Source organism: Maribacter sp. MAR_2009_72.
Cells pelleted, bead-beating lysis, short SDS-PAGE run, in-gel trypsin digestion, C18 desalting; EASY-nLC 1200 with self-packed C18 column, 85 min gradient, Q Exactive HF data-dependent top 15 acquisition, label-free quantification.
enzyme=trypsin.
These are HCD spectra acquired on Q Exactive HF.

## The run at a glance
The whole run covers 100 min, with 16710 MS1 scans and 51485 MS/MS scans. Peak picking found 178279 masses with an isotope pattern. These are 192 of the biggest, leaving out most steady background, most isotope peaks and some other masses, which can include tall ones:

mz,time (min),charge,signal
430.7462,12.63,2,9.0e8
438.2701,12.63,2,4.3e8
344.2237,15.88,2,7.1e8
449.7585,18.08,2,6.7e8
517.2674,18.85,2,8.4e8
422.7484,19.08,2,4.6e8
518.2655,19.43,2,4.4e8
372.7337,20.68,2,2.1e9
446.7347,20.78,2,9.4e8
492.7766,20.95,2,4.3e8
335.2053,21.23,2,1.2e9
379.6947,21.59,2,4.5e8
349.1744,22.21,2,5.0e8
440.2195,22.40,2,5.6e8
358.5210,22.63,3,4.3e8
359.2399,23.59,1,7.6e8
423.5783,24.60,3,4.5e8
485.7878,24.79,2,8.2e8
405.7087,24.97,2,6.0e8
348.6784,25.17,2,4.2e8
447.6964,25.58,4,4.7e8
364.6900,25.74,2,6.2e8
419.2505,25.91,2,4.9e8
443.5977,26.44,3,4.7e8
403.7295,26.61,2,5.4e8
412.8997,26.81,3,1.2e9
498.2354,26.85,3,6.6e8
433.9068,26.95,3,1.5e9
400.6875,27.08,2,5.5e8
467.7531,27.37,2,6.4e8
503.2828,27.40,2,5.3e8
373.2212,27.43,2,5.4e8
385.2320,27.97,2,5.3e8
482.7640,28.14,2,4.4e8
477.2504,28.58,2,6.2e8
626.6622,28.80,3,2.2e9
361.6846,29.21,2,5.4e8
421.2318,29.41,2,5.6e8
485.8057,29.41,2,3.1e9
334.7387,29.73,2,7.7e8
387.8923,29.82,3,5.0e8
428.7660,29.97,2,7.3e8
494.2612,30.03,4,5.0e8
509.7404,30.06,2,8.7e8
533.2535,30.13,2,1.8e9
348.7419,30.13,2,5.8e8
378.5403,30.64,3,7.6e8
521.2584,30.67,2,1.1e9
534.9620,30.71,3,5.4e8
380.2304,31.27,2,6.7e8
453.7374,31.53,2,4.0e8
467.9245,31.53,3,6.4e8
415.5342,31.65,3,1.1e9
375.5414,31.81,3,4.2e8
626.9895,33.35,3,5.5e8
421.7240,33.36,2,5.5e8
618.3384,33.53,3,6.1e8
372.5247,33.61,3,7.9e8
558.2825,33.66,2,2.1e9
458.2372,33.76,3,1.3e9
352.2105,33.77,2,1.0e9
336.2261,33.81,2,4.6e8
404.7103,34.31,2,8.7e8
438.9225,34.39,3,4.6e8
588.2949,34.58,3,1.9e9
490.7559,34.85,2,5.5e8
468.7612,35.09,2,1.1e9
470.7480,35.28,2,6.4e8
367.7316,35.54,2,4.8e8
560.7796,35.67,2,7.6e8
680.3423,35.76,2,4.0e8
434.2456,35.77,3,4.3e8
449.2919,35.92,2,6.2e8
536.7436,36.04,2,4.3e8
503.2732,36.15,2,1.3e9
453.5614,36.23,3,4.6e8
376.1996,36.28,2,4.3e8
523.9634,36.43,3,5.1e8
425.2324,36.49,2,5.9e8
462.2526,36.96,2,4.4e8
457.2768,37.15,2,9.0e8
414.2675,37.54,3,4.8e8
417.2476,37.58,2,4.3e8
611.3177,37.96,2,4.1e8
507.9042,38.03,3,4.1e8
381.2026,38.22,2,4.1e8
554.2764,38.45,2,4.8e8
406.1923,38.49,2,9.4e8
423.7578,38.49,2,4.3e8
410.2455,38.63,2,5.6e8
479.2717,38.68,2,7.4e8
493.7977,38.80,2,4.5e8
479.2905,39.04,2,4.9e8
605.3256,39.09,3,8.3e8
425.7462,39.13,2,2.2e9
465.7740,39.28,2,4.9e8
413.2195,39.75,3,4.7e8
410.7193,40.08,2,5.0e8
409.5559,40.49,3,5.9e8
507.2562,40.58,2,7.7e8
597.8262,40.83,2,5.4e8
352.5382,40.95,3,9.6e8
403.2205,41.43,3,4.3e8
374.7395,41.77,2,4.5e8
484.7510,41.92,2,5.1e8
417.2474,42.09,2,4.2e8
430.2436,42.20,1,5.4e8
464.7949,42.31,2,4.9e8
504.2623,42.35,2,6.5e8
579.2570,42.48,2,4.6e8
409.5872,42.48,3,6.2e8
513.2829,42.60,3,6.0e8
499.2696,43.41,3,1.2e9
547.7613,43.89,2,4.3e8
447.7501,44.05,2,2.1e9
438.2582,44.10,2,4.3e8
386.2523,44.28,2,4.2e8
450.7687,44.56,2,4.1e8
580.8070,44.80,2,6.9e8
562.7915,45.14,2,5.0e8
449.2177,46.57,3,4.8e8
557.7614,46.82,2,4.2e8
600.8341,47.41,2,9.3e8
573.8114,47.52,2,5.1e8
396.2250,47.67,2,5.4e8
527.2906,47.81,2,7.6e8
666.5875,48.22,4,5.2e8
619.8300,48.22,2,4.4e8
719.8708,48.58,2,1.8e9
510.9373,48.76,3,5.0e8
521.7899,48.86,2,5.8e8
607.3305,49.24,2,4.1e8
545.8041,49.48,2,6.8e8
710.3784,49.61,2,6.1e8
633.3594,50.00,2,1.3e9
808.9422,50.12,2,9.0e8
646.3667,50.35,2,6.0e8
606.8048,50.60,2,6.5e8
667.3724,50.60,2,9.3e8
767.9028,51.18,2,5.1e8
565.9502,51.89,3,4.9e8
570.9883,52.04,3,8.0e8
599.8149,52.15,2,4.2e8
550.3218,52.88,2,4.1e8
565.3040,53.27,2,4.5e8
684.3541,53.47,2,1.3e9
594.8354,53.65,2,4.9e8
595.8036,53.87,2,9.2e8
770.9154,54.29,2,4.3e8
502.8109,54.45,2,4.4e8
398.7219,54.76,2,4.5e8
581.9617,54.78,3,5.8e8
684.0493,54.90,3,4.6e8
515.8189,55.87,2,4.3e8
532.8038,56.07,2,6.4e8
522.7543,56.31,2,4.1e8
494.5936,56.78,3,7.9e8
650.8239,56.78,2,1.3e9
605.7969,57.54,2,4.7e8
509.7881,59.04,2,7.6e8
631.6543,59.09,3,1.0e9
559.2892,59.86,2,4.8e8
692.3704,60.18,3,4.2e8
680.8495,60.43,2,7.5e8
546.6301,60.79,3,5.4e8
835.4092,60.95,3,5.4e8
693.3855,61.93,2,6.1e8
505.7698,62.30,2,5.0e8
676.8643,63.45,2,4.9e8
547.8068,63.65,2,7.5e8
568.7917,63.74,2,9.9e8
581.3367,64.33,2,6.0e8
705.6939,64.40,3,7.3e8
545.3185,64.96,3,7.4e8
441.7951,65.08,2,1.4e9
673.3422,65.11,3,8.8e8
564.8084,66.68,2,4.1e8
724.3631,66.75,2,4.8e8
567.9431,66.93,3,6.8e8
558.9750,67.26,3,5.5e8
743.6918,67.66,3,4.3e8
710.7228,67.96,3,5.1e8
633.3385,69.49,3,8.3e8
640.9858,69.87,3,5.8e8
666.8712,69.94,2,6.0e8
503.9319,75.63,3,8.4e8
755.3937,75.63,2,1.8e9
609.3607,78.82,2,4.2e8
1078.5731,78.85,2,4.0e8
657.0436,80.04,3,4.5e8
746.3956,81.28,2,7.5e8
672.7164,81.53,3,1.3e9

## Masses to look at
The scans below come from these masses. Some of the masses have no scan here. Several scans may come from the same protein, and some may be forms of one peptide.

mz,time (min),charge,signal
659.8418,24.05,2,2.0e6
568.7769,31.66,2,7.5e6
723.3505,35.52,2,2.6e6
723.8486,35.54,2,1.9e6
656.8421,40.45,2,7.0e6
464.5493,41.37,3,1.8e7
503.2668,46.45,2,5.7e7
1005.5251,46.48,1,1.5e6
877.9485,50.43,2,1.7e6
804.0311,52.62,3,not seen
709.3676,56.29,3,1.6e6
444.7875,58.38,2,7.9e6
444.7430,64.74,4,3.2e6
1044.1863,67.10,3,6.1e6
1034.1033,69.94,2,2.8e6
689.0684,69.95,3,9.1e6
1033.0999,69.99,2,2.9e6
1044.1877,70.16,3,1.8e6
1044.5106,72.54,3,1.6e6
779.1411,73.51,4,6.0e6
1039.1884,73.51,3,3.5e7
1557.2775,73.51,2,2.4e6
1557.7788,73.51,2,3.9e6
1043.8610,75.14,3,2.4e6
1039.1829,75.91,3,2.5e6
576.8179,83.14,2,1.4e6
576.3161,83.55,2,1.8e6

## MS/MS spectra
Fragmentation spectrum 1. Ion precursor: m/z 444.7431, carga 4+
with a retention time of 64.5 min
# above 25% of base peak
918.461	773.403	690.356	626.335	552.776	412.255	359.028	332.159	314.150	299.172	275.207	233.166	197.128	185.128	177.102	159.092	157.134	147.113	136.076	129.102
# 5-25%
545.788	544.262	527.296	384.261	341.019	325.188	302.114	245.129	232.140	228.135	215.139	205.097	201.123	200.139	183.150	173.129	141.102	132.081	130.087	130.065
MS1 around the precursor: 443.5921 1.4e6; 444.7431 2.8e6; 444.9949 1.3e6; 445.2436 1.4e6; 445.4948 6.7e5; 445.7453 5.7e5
Peak annotations: {"129.102": "y1-18", "130.087": "y1-17", "136.076": "imm Y", "147.113": "y1", "157.134": "a2", "159.092": "imm W", "185.128": "b2", "275.207": "y2", "299.172": "b3", "384.261": "a4", "412.255": "b4", "527.296": "y4", "544.262": "y8-17^2", "552.776": "y8^2", "690.356": "y5", "918.461": "y7"}
Rank 1: ALNLFLWDIYHDKK
How sure: 99%
From: Uncharacterized conserved protein, circularly permuted ATPgrasp superfamily (SAMN05192540_2625, A0A1H4QMW1, Maribacter dokdonensis)

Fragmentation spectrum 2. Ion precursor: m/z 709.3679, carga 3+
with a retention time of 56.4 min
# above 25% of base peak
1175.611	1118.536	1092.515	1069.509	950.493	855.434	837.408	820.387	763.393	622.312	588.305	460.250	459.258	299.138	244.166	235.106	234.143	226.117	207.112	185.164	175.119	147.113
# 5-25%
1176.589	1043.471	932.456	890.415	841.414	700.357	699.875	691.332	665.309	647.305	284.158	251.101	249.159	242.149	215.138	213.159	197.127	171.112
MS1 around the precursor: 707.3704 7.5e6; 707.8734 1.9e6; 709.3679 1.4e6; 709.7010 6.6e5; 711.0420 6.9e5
Peak annotations: nothing assigned
Rank 1: no peptide assigned

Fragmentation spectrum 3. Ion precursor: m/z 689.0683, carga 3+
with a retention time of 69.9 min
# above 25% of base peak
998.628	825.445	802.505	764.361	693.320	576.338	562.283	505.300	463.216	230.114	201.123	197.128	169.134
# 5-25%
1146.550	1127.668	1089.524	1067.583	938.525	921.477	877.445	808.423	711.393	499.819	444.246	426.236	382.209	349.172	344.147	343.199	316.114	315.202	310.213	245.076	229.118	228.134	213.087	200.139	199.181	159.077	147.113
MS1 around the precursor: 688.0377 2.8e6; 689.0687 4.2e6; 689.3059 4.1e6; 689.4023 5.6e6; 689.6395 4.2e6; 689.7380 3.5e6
Peak annotations: {"147.113": "y1", "159.077": "b2", "169.134": "int. PV-28", "197.128": "int. PV", "200.139": "int. NL-28", "201.123": "int. TV", "228.134": "int. NL", "230.114": "b3", "310.213": "int. PVL", "315.202": "a4", "343.199": "b4", "382.209": "int. PVAN", "426.236": "b5-18", "444.246": "b5", "499.819": "y10^2", "505.300": "y5", "576.338": "y6", "802.505": "y8", "808.423": "b9-17", "825.445": "b9", "938.525": "b10", "998.628": "y10", "1067.583": "b11", "1127.668": "y11"}
Rank 1: TGAITPVANLEPVLLAGTTVK
How sure: 99%
From: DNA ligase (ligA, A0ABY0U9M1, Maribacter dokdonensis)
Probable second peptide in the scan: DLDEAFNDGPDLAMVNSDK, 3+, precursor 689.31. Ions: b2 229.118, b3 344.147, y3 349.172, y4 463.216, y5 562.283, y7 764.361, y8 877.445, y10 1089.524, y11 1146.550

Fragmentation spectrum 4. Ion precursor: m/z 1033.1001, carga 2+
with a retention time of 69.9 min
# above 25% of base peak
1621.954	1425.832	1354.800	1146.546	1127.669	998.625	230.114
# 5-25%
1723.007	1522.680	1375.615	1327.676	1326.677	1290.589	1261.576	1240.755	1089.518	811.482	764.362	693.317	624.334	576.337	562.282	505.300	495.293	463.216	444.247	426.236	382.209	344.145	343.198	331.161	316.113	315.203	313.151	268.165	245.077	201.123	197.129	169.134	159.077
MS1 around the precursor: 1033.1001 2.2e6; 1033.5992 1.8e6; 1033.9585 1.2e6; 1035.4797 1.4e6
The same neutral mass as scan 3, at another charge and at about the same time. The peaks in common include scan 3's b2, b3, b4, b5, y5, y6, y10 and y11.
Peak annotations: {"159.077": "b2", "169.134": "int. PV-28", "197.129": "int. PV", "201.123": "int. TV", "230.114": "b3", "268.165": "int. PVA", "315.203": "a4", "331.161": "int. AGTT", "343.198": "b4", "382.209": "int. PVAN", "426.236": "b5-18", "444.247": "b5", "495.293": "int. PVANL", "505.300": "y5", "576.337": "y6", "624.334": "int. PVANLE", "811.482": "y16^2", "998.625": "y10", "1127.669": "y11", "1240.755": "y12", "1354.800": "y13", "1425.832": "y14", "1621.954": "y16", "1723.007": "y17"}
Rank 1: TGAITPVANLEPVLLAGTTVK
How sure: 99%
From: DNA ligase (ligA, A0ABY0U9M1, Maribacter dokdonensis)
Probable second peptide in the scan: DLDEAFNDGPDLAMVNSDK, 2+, precursor 1033.46. Ions: b3 344.145, y4 463.216, y5 562.282, y7 764.362, y11 1146.546, y12 1261.576, y13 1375.615, y14 1522.680

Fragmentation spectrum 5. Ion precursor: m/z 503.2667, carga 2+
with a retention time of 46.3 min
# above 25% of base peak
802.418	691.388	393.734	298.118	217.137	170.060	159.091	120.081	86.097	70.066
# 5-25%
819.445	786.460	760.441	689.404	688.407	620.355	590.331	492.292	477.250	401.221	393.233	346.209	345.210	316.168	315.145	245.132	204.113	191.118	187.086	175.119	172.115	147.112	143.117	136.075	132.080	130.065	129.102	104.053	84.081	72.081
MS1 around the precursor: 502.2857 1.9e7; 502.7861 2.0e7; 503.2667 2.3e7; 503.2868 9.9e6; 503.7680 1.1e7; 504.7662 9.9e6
Peak annotations: {"86.097": "imm L/I", "120.081": "imm F", "159.091": "imm W", "175.119": "y1", "298.118": "b2-17", "315.145": "b2", "492.292": "y4", "620.355": "y5", "691.388": "y6", "802.418": "y7-17", "819.445": "y7"}
Rank 1: WQAQFGLR
How sure: 99%
Probable second peptide in the scan: MIAVIMAAGK, 2+, precursor 502.78. Ions: y1 147.112, b2 245.132, b3 316.168, y4 346.209, y5 477.250, y6 590.331, y7 689.404, y8 760.441

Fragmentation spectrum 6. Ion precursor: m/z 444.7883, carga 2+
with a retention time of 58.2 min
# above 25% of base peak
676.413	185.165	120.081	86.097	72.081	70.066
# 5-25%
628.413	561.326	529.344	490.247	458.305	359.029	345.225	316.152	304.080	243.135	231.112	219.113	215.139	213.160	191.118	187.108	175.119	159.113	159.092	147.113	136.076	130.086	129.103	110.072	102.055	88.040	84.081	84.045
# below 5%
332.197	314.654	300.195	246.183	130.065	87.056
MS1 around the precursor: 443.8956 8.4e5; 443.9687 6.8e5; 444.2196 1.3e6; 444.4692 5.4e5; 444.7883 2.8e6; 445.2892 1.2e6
Peak annotations: {"72.081": "imm V", "86.097": "imm L/I", "120.081": "imm F", "175.119": "y1", "185.165": "a2", "191.118": "int. FA-28", "213.160": "b2", "219.113": "int. FA", "332.197": "int. LFA", "345.225": "y3", "458.305": "y4", "529.344": "y5", "676.413": "y6"}
Rank 1: VLFALGIR
How sure: 99%
From: DNA ligase (ligA, A0ABY0U9M1, Maribacter dokdonensis)

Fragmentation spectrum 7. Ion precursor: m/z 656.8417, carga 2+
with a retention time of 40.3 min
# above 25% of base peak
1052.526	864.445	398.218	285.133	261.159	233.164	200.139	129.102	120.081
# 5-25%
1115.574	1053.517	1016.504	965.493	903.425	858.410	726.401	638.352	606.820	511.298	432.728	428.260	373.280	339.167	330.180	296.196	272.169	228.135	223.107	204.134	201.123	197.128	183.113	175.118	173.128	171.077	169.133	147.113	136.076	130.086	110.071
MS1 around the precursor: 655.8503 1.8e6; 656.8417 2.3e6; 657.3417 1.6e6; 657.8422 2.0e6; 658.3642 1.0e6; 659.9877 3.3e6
Peak annotations: {"120.081": "imm F", "129.102": "y1-18", "130.086": "y1-17", "136.076": "imm Y", "147.113": "y1", "173.128": "int. LS-28", "183.113": "int. LS-18", "201.123": "int. LS", "233.164": "a2", "261.159": "b2", "330.180": "b3-18", "432.728": "y7^2", "638.352": "y5", "864.445": "y7", "965.493": "y8", "1052.526": "y9"}
Rank 1: FLSTPETQYVK
How sure: 99%

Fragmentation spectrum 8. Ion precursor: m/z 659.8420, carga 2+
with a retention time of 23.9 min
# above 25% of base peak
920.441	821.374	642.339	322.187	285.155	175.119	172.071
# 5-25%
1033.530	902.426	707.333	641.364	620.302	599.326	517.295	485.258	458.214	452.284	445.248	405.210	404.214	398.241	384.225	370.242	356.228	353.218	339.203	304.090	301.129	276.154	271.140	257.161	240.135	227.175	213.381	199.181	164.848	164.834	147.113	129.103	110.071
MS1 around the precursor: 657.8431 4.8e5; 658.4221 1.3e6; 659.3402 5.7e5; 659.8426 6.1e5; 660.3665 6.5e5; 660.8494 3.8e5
Peak annotations: {"129.103": "y1-18", "147.113": "y1", "172.071": "b2", "199.181": "int. LI-28", "227.175": "int. LI", "257.161": "a3", "285.155": "b3", "370.242": "a4", "398.241": "b4", "405.210": "y5", "620.302": "y7", "707.333": "y8", "821.374": "y9", "902.426": "y10-18", "920.441": "y10", "1033.530": "y11"}
Rank 1: GNLIVNSSQGGGSK with an M+1 precursor
How sure: 99%
From: Uncharacterized conserved protein, circularly permuted ATPgrasp superfamily (SAMN05192540_2625, A0A1H4QMW1, Maribacter dokdonensis)

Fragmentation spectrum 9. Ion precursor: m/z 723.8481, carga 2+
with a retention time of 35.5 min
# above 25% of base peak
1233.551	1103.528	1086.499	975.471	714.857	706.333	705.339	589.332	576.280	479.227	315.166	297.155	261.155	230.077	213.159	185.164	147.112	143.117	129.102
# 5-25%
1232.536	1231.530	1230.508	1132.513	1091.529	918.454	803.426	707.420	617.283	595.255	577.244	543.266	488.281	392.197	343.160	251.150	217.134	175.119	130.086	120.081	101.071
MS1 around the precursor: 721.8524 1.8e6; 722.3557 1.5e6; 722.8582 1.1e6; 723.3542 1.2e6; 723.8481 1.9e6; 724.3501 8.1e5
Peak annotations: {"101.071": "imm Q", "129.102": "y1-18", "130.086": "y1-17", "147.112": "y1", "230.077": "b3", "315.166": "a4", "343.160": "b4", "488.281": "y4", "543.266": "y10-18^2", "589.332": "y5", "803.426": "y7", "918.454": "y8", "975.471": "y9", "1086.499": "y10-17", "1103.528": "y10"}
Rank 1: GDGIQGDDVTNNIK with an M+1 precursor
How sure: 99%
From: DNA ligase (ligA, A0ABY0U9M1, Maribacter dokdonensis)

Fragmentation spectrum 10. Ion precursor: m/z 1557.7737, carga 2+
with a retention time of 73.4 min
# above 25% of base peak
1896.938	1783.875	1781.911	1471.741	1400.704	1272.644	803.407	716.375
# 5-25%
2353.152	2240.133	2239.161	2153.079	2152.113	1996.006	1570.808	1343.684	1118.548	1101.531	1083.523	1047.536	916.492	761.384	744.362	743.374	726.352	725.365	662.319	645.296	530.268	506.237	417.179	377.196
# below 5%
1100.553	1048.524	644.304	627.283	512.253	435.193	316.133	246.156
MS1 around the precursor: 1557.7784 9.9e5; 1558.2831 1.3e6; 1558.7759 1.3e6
Peak annotations: {"246.156": "y2", "316.133": "b3-18", "377.196": "y3", "417.179": "b4-18", "435.193": "b4", "506.237": "y4", "530.268": "b5-18", "644.304": "b6-18", "645.296": "b6-17", "662.319": "b6", "716.375": "y6", "743.374": "b7-18", "744.362": "b7-17", "761.384": "b7", "803.407": "y7", "916.492": "y8", "1047.536": "y9", "1100.553": "b11-18", "1101.531": "b11-17", "1118.548": "b11", "1272.644": "y11", "1343.684": "y12", "1400.704": "y13", "1471.741": "y14", "1570.808": "y15", "1781.911": "y17", "1896.938": "y18", "1996.006": "y19", "2152.113": "y21", "2353.152": "y23"}
Rank 1: TTMTLNVNSGVVDPNVAGAPQMLSPLEMAR with an M+1 precursor
How sure: 99%

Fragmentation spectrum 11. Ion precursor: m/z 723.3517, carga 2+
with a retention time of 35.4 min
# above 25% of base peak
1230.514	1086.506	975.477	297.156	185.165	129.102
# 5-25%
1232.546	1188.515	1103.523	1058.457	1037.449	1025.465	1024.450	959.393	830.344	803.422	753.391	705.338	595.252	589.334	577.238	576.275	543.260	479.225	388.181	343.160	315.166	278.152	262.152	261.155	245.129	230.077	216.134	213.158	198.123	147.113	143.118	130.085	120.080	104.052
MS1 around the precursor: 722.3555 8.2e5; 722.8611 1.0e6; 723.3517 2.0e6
Peak annotations: {"129.102": "y1-18", "130.085": "y1-17", "147.113": "y1", "230.077": "b3", "315.166": "a4", "343.160": "b4", "543.260": "y10-18^2", "589.334": "y5", "803.422": "y7", "975.477": "y9", "1086.506": "y10-17", "1103.523": "y10"}
Rank 1: GDGIQGDDVTNNIK
How sure: 90%
From: DNA ligase (ligA, A0ABY0U9M1, Maribacter dokdonensis)

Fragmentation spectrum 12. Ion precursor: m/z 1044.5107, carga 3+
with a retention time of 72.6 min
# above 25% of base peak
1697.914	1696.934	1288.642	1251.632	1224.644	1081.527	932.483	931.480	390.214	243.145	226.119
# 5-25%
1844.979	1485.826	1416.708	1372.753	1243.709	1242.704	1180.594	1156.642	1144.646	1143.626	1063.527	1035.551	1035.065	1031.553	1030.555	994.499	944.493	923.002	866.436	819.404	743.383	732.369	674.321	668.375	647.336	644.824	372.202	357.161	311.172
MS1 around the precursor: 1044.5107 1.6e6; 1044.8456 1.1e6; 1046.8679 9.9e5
Peak annotations: {"226.119": "int. GAP", "357.161": "int. PQM", "644.824": "y11^2", "668.375": "y6-64", "732.369": "y6", "743.383": "b7-18", "819.404": "y7", "932.483": "y8", "1063.527": "y9", "1224.644": "y11-64", "1288.642": "y11", "1416.708": "y13"}
Rank 1: TTMTLNVNSGVVDPN(deam)VAGAPQMLSPLEM(ox)AR with an M+1 precursor
How sure: 30%
Also possible: TTMTLNVN(deam)SGVVDPNVAGAPQMLSPLEM(ox)AR with an M+1 precursor 20%; TTMTLN(deam)VNSGVVDPNVAGAPQMLSPLEM(ox)AR with an M+1 precursor 5%

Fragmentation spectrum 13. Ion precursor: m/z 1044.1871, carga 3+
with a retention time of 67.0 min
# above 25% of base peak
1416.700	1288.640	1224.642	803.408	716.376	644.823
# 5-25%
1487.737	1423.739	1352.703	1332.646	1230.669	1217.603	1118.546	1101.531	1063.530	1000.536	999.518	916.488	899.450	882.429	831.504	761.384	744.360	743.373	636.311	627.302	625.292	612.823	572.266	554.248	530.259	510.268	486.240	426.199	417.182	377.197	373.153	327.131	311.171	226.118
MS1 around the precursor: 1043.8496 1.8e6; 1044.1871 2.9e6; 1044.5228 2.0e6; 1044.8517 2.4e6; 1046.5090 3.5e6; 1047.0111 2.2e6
Peak annotations: {"226.118": "int. PQ", "311.171": "int. PNV", "327.131": "int. DPN", "373.153": "int. PQM(ox)", "377.197": "y3", "417.182": "b4-18", "426.199": "int. VDPN", "486.240": "int. PQM(ox)L", "510.268": "int. PNVAGA", "530.259": "b5-18", "612.823": "y11-64^2", "636.311": "y11-17^2", "644.823": "y11^2", "716.376": "y6", "743.373": "b7-18", "761.384": "b7", "803.408": "y7", "899.450": "y17^2", "916.488": "y8", "1063.530": "y9", "1101.531": "b11-17", "1118.546": "b11", "1224.642": "y11-64", "1288.640": "y11", "1332.646": "b13", "1352.703": "y13-64", "1416.700": "y13", "1423.739": "y14-64", "1487.737": "y14"}
Rank 1: TTMTLNVNSGVVDPNVAGAPQM(ox)LSPLEMAR with an M+1 precursor
How sure: 90%

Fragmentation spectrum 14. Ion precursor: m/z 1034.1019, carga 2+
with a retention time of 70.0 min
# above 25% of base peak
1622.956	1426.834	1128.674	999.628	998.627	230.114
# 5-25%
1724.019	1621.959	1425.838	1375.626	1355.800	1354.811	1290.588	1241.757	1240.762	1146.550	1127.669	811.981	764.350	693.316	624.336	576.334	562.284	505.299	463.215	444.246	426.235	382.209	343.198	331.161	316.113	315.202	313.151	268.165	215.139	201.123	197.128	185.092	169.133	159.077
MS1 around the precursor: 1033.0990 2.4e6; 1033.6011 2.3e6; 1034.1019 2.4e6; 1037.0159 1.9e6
Peak annotations: {"159.077": "b2", "230.114": "b3", "268.165": "int. PVA", "315.202": "a4", "331.161": "int. AGTT", "343.198": "b4", "382.209": "int. PVAN", "426.235": "b5-18", "444.246": "b5", "505.299": "y5", "576.334": "y6", "624.336": "int. PVANLE", "998.627": "y10", "999.628": "y10 M+1", "1127.669": "y11", "1128.674": "y11 M+1", "1240.762": "y12", "1241.757": "y12 M+1", "1425.838": "y14", "1426.834": "y14 M+1", "1621.959": "y16", "1622.956": "y16 M+1"}
Rank 1: TGAITPVANLEPVLLAGTTVK with an M+2 precursor
How sure: 85%
Also possible: TGAITPVAN(deam)LEPVLLAGTTVK with an M+1 precursor 15%
Either deamidation, or the instrument picked a heavier isotope.
From: DNA ligase (ligA, A0ABY0U9M1, Maribacter dokdonensis)

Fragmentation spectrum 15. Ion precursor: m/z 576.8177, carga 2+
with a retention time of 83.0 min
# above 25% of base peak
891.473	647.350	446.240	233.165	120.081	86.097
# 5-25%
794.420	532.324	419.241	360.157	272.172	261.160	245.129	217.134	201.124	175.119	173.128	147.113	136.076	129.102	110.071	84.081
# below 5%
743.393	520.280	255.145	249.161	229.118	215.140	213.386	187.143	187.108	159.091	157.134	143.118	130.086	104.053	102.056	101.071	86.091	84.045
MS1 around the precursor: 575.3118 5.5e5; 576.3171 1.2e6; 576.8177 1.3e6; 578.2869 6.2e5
Peak annotations: {"86.097": "imm L/I", "120.081": "imm F", "175.119": "y1", "201.124": "int. DL-28", "217.134": "int. FP-28", "229.118": "int. DL", "233.165": "a2", "245.129": "int. FP", "255.145": "y2-17", "261.160": "b2", "272.172": "y2", "360.157": "int. PFD", "419.241": "y3", "446.240": "y7^2", "532.324": "y4", "647.350": "y5", "794.420": "y6", "891.473": "y7"}
Rank 1: IFPFDLFPR with an M+1 precursor
How sure: 99%
From: Uncharacterized conserved protein, circularly permuted ATPgrasp superfamily (SAMN05192540_2625, A0A1H4QMW1, Maribacter dokdonensis)

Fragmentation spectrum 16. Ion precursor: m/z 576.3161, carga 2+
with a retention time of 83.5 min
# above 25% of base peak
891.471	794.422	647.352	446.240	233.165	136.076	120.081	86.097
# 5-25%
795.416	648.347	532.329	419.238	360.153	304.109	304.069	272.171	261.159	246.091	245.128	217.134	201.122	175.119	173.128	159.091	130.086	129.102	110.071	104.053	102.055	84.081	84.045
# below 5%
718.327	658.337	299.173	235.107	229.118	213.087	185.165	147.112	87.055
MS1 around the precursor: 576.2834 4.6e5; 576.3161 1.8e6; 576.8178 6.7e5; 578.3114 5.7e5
Peak annotations: {"86.097": "imm L/I", "120.081": "imm F", "175.119": "y1", "201.122": "int. DL-28", "217.134": "int. FP-28", "229.118": "int. DL", "233.165": "a2", "245.128": "int. FP", "261.159": "b2", "272.171": "y2", "360.153": "int. PFD", "419.238": "y3", "446.240": "y7^2", "532.329": "y4", "647.352": "y5", "794.422": "y6", "891.471": "y7"}
Rank 1: IFPFDLFPR
How sure: 99%
From: Uncharacterized conserved protein, circularly permuted ATPgrasp superfamily (SAMN05192540_2625, A0A1H4QMW1, Maribacter dokdonensis)

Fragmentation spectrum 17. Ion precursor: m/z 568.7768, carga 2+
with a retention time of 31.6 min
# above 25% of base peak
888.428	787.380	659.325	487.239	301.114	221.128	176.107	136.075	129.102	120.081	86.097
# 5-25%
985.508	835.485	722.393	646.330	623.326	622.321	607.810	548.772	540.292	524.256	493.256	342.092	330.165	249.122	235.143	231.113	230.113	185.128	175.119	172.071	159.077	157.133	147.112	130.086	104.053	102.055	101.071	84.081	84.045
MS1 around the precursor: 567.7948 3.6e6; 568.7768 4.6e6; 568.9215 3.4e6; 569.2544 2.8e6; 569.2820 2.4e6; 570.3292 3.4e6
Peak annotations: nothing assigned
Rank 1: unassigned

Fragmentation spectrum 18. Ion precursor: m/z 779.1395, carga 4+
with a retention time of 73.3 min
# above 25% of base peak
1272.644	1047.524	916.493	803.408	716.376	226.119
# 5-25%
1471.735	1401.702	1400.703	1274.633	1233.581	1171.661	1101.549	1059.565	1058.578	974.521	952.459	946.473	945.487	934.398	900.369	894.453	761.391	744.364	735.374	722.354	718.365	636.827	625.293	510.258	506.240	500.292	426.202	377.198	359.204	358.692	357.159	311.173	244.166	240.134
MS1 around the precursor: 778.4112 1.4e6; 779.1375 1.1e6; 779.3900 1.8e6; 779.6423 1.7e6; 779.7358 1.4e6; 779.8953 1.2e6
Peak annotations: {"226.119": "int. PQ", "311.173": "int. PNV", "357.159": "int. PQM", "358.692": "y6^2", "377.198": "y3", "426.202": "int. VDPN", "506.240": "y4", "636.827": "y11^2", "716.376": "y6", "744.364": "b7-17", "761.391": "b7", "803.408": "y7", "916.493": "y8", "1047.524": "y9", "1272.644": "y11", "1274.633": "y25-18^2", "1400.703": "y13", "1401.702": "y13 M+1", "1471.735": "y14"}
Rank 1: TTMTLNVNSGVVDPNVAGAPQMLSPLEMAR
How sure: 90%

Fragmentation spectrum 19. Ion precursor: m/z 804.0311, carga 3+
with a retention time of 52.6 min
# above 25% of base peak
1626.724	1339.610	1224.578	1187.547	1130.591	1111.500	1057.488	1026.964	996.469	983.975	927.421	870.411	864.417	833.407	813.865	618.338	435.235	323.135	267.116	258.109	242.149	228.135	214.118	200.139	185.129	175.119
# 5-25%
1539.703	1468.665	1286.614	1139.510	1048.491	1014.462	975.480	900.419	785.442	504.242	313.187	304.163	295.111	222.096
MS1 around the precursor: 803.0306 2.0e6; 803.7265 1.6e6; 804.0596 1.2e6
Peak annotations: {"175.119": "y1", "267.116": "a2", "295.111": "b2", "618.338": "y4", "975.480": "y7", "1048.491": "y17-18^2", "1057.488": "y17^2"}
Rank 1: MYSLDNSYSKEDLEDWEKR with an M+2 precursor
How sure: 45%
Also possible: MYSLDN(deam)SYSKEDLEDWEKR with an M+1 precursor 15%
Either deamidation, or the instrument picked a heavier isotope.
From: DNA ligase (ligA, A0ABY0U9M1, Maribacter dokdonensis), if the peptide is right

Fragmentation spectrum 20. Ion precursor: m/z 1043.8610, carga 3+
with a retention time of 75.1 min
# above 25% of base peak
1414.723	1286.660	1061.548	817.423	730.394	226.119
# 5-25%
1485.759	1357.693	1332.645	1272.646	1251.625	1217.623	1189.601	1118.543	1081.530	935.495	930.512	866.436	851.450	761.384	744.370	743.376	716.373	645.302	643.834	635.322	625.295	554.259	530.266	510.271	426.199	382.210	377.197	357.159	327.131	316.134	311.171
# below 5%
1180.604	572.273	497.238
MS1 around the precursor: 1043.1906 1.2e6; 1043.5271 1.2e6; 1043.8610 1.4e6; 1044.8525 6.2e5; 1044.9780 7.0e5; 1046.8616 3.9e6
Compared with scan 18, the neutral mass is about 16.03 Da heavier. Recurring here: scan 18's b7, y3 and y6.
Peak annotations: {"316.134": "b3-18", "377.197": "y3", "530.266": "b5-18", "645.302": "b6-17", "716.373": "y6", "743.376": "b7-18", "744.370": "y14^2", "761.384": "b7", "1118.543": "b11", "1217.623": "b12", "1332.645": "b13"}
Rank 1: TTMTLNVNSGVVDPNVAGAPQM(ox)LSPLEMAR
How sure: 60%

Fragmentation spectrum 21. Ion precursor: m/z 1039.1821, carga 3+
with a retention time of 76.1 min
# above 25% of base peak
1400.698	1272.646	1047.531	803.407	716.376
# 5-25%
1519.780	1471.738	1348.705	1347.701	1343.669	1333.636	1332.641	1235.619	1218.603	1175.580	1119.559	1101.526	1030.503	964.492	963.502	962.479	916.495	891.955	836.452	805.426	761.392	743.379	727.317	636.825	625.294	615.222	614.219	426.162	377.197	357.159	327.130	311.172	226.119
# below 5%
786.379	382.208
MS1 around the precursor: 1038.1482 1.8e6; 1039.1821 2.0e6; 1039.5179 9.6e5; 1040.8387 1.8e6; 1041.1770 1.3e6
Peak annotations: {"226.119": "int. PQ", "311.172": "int. PNV", "327.130": "int. DPN", "357.159": "int. PQM", "377.197": "y3", "382.208": "int. PNVA", "636.825": "y11^2", "716.376": "y6", "743.379": "b7-18", "761.392": "b7", "786.379": "y7-17", "803.407": "y7", "916.495": "y8", "1030.503": "y9-17", "1047.531": "y9", "1101.526": "b11-18", "1175.580": "y10", "1218.603": "b12", "1272.646": "y11", "1333.636": "b13", "1343.669": "y12", "1400.698": "y13", "1471.738": "y14"}
Rank 1: TTMTLNVN(deam)SGVVDPNVAGAPQMLSPLEMAR with an M+1 precursor
How sure: 55%
Also possible: TTMTLNVNSGVVDPN(deam)VAGAPQMLSPLEMAR with an M+1 precursor 30%

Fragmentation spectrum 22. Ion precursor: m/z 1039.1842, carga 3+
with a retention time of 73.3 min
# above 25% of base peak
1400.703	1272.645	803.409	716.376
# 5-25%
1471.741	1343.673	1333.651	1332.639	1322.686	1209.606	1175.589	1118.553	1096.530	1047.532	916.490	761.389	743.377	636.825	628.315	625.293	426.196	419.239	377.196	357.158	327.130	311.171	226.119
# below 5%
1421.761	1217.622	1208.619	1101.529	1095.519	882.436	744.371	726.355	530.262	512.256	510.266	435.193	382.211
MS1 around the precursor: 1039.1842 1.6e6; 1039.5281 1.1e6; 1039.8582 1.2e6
Peak annotations: {"226.119": "int. PQ", "311.171": "int. PNV", "327.130": "int. DPN", "357.158": "int. PQM", "377.196": "y3", "382.211": "int. PNVA", "426.196": "int. VDPN", "435.193": "b4", "510.266": "int. PNVAGA", "530.262": "b5-18", "628.315": "y11-17^2", "636.825": "y11^2", "716.376": "y6", "743.377": "b7-18", "761.389": "b7", "803.409": "y7", "916.490": "y8", "1047.532": "y9", "1101.529": "b11-17", "1118.553": "b11", "1175.589": "y10", "1217.622": "b12", "1272.645": "y11", "1332.639": "b13", "1333.651": "b13 M+1", "1343.673": "y12", "1400.703": "y13", "1471.741": "y14"}
Rank 1: TTMTLNVNSGVVDPNVAGAPQMLSPLEMAR with an M+2 precursor
How sure: 60%
Also possible: TTMTLNVNSGVVDPN(deam)VAGAPQMLSPLEMAR with an M+1 precursor 35%
Either deamidation, or the instrument picked a heavier isotope.

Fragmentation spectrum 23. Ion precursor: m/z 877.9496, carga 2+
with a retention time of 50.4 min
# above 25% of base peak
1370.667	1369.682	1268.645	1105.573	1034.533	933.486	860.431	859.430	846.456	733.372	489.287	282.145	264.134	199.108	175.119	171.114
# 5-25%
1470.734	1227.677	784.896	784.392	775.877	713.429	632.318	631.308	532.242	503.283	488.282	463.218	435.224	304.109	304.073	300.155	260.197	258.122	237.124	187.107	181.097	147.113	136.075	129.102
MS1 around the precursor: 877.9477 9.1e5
Peak annotations: {"129.102": "y1-18", "136.075": "imm Y", "147.113": "y1", "171.114": "int. PT-28", "181.097": "int. PT-18", "187.107": "b2", "199.108": "int. PT", "260.197": "y2", "282.145": "int. PTT-18", "300.155": "int. PTT", "463.218": "int. PTTY", "503.283": "y4", "631.308": "b6-18", "632.318": "y5", "733.372": "y6", "775.877": "y14-17^2", "784.392": "y14^2", "784.896": "y14^2 M+1", "846.456": "y7", "933.486": "y8", "1034.533": "y9", "1105.573": "y10", "1268.645": "y11", "1369.682": "y12", "1470.734": "y13"}
Rank 1: VSPTTYATSITENELK with an M+1 precursor
How sure: 99%

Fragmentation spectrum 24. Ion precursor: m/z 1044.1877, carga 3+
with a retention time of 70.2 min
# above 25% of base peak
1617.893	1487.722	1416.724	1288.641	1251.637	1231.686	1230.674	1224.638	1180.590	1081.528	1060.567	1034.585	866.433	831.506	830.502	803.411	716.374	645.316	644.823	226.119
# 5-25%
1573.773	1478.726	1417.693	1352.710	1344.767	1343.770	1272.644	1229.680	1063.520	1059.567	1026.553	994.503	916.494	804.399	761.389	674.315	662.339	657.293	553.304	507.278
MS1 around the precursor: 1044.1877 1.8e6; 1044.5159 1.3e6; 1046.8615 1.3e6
Peak annotations: {"226.119": "int. GAP", "644.823": "y11^2", "716.374": "y6", "761.389": "b7", "803.411": "y7", "916.494": "y8", "1063.520": "y9", "1224.638": "y11-64", "1288.641": "y11", "1487.722": "y14"}
Rank 1: TTMTLNVNSGVVDPNVAGAPQM(ox)LSPLEMAR with an M+1 precursor
How sure: 85%

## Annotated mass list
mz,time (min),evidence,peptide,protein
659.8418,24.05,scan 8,GNLIVNSSQGGGSK with an M+1 precursor,"Uncharacterized conserved protein, circularly permuted ATPgrasp superfamily (A0A1H4QMW1)"
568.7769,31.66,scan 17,no label,-
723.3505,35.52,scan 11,GDGIQGDDVTNNIK,ligA
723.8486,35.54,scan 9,GDGIQGDDVTNNIK with an M+1 precursor,ligA
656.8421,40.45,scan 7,FLSTPETQYVK,-
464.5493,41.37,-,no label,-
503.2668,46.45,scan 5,WQAQFGLR,-
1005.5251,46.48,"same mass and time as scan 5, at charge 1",WQAQFGLR,-
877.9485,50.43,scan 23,VSPTTYATSITENELK with an M+1 precursor,-
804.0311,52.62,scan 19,MYSLDNSYSKEDLEDWEKR with an M+2 precursor (only a guess),"ligA, if the peptide is right"
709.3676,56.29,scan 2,no label,-
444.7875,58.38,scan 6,VLFALGIR,ligA
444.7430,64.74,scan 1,ALNLFLWDIYHDKK,"Uncharacterized conserved protein, circularly permuted ATPgrasp superfamily (A0A1H4QMW1)"
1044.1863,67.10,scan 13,TTMTLNVNSGVVDPNVAGAPQM(ox)LSPLEMAR with an M+1 precursor,-
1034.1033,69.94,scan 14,TGAITPVANLEPVLLAGTTVK with an M+2 precursor,ligA
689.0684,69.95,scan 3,TGAITPVANLEPVLLAGTTVK,ligA
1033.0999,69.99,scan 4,TGAITPVANLEPVLLAGTTVK,ligA
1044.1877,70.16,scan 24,TTMTLNVNSGVVDPNVAGAPQM(ox)LSPLEMAR with an M+1 precursor,-
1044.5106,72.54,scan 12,TTMTLNVNSGVVDPN(deam)VAGAPQMLSPLEM(ox)AR with an M+1 precursor (only a guess),-
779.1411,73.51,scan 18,TTMTLNVNSGVVDPNVAGAPQMLSPLEMAR,-
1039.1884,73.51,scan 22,TTMTLNVNSGVVDPNVAGAPQMLSPLEMAR with an M+2 precursor (uncertain),-
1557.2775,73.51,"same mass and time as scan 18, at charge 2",TTMTLNVNSGVVDPNVAGAPQMLSPLEMAR,-
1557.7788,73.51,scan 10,TTMTLNVNSGVVDPNVAGAPQMLSPLEMAR with an M+1 precursor,-
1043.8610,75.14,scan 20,TTMTLNVNSGVVDPNVAGAPQM(ox)LSPLEMAR (uncertain),-
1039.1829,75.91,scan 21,TTMTLNVN(deam)SGVVDPNVAGAPQMLSPLEMAR with an M+1 precursor (uncertain),-
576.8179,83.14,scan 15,IFPFDLFPR with an M+1 precursor,"Uncharacterized conserved protein, circularly permuted ATPgrasp superfamily (A0A1H4QMW1)"
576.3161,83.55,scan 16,IFPFDLFPR,"Uncharacterized conserved protein, circularly permuted ATPgrasp superfamily (A0A1H4QMW1)"

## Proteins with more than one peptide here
- Scans 1, 8, 15 and 16: 3 peptides of Uncharacterized conserved protein, circularly permuted ATPgrasp superfamily (SAMN05192540_2625, A0A1H4QMW1, Maribacter dokdonensis). These scans cover residues 78-86, 106-119 and 467-480 of its 487 residues.
- Scans 3, 4, 6, 9, 11 and 14: 3 peptides of DNA ligase (ligA, A0ABY0U9M1, Maribacter dokdonensis). These scans cover residues 133-146, 327-347 and 504-511 of its 663 residues. Scan 19 may belong here too.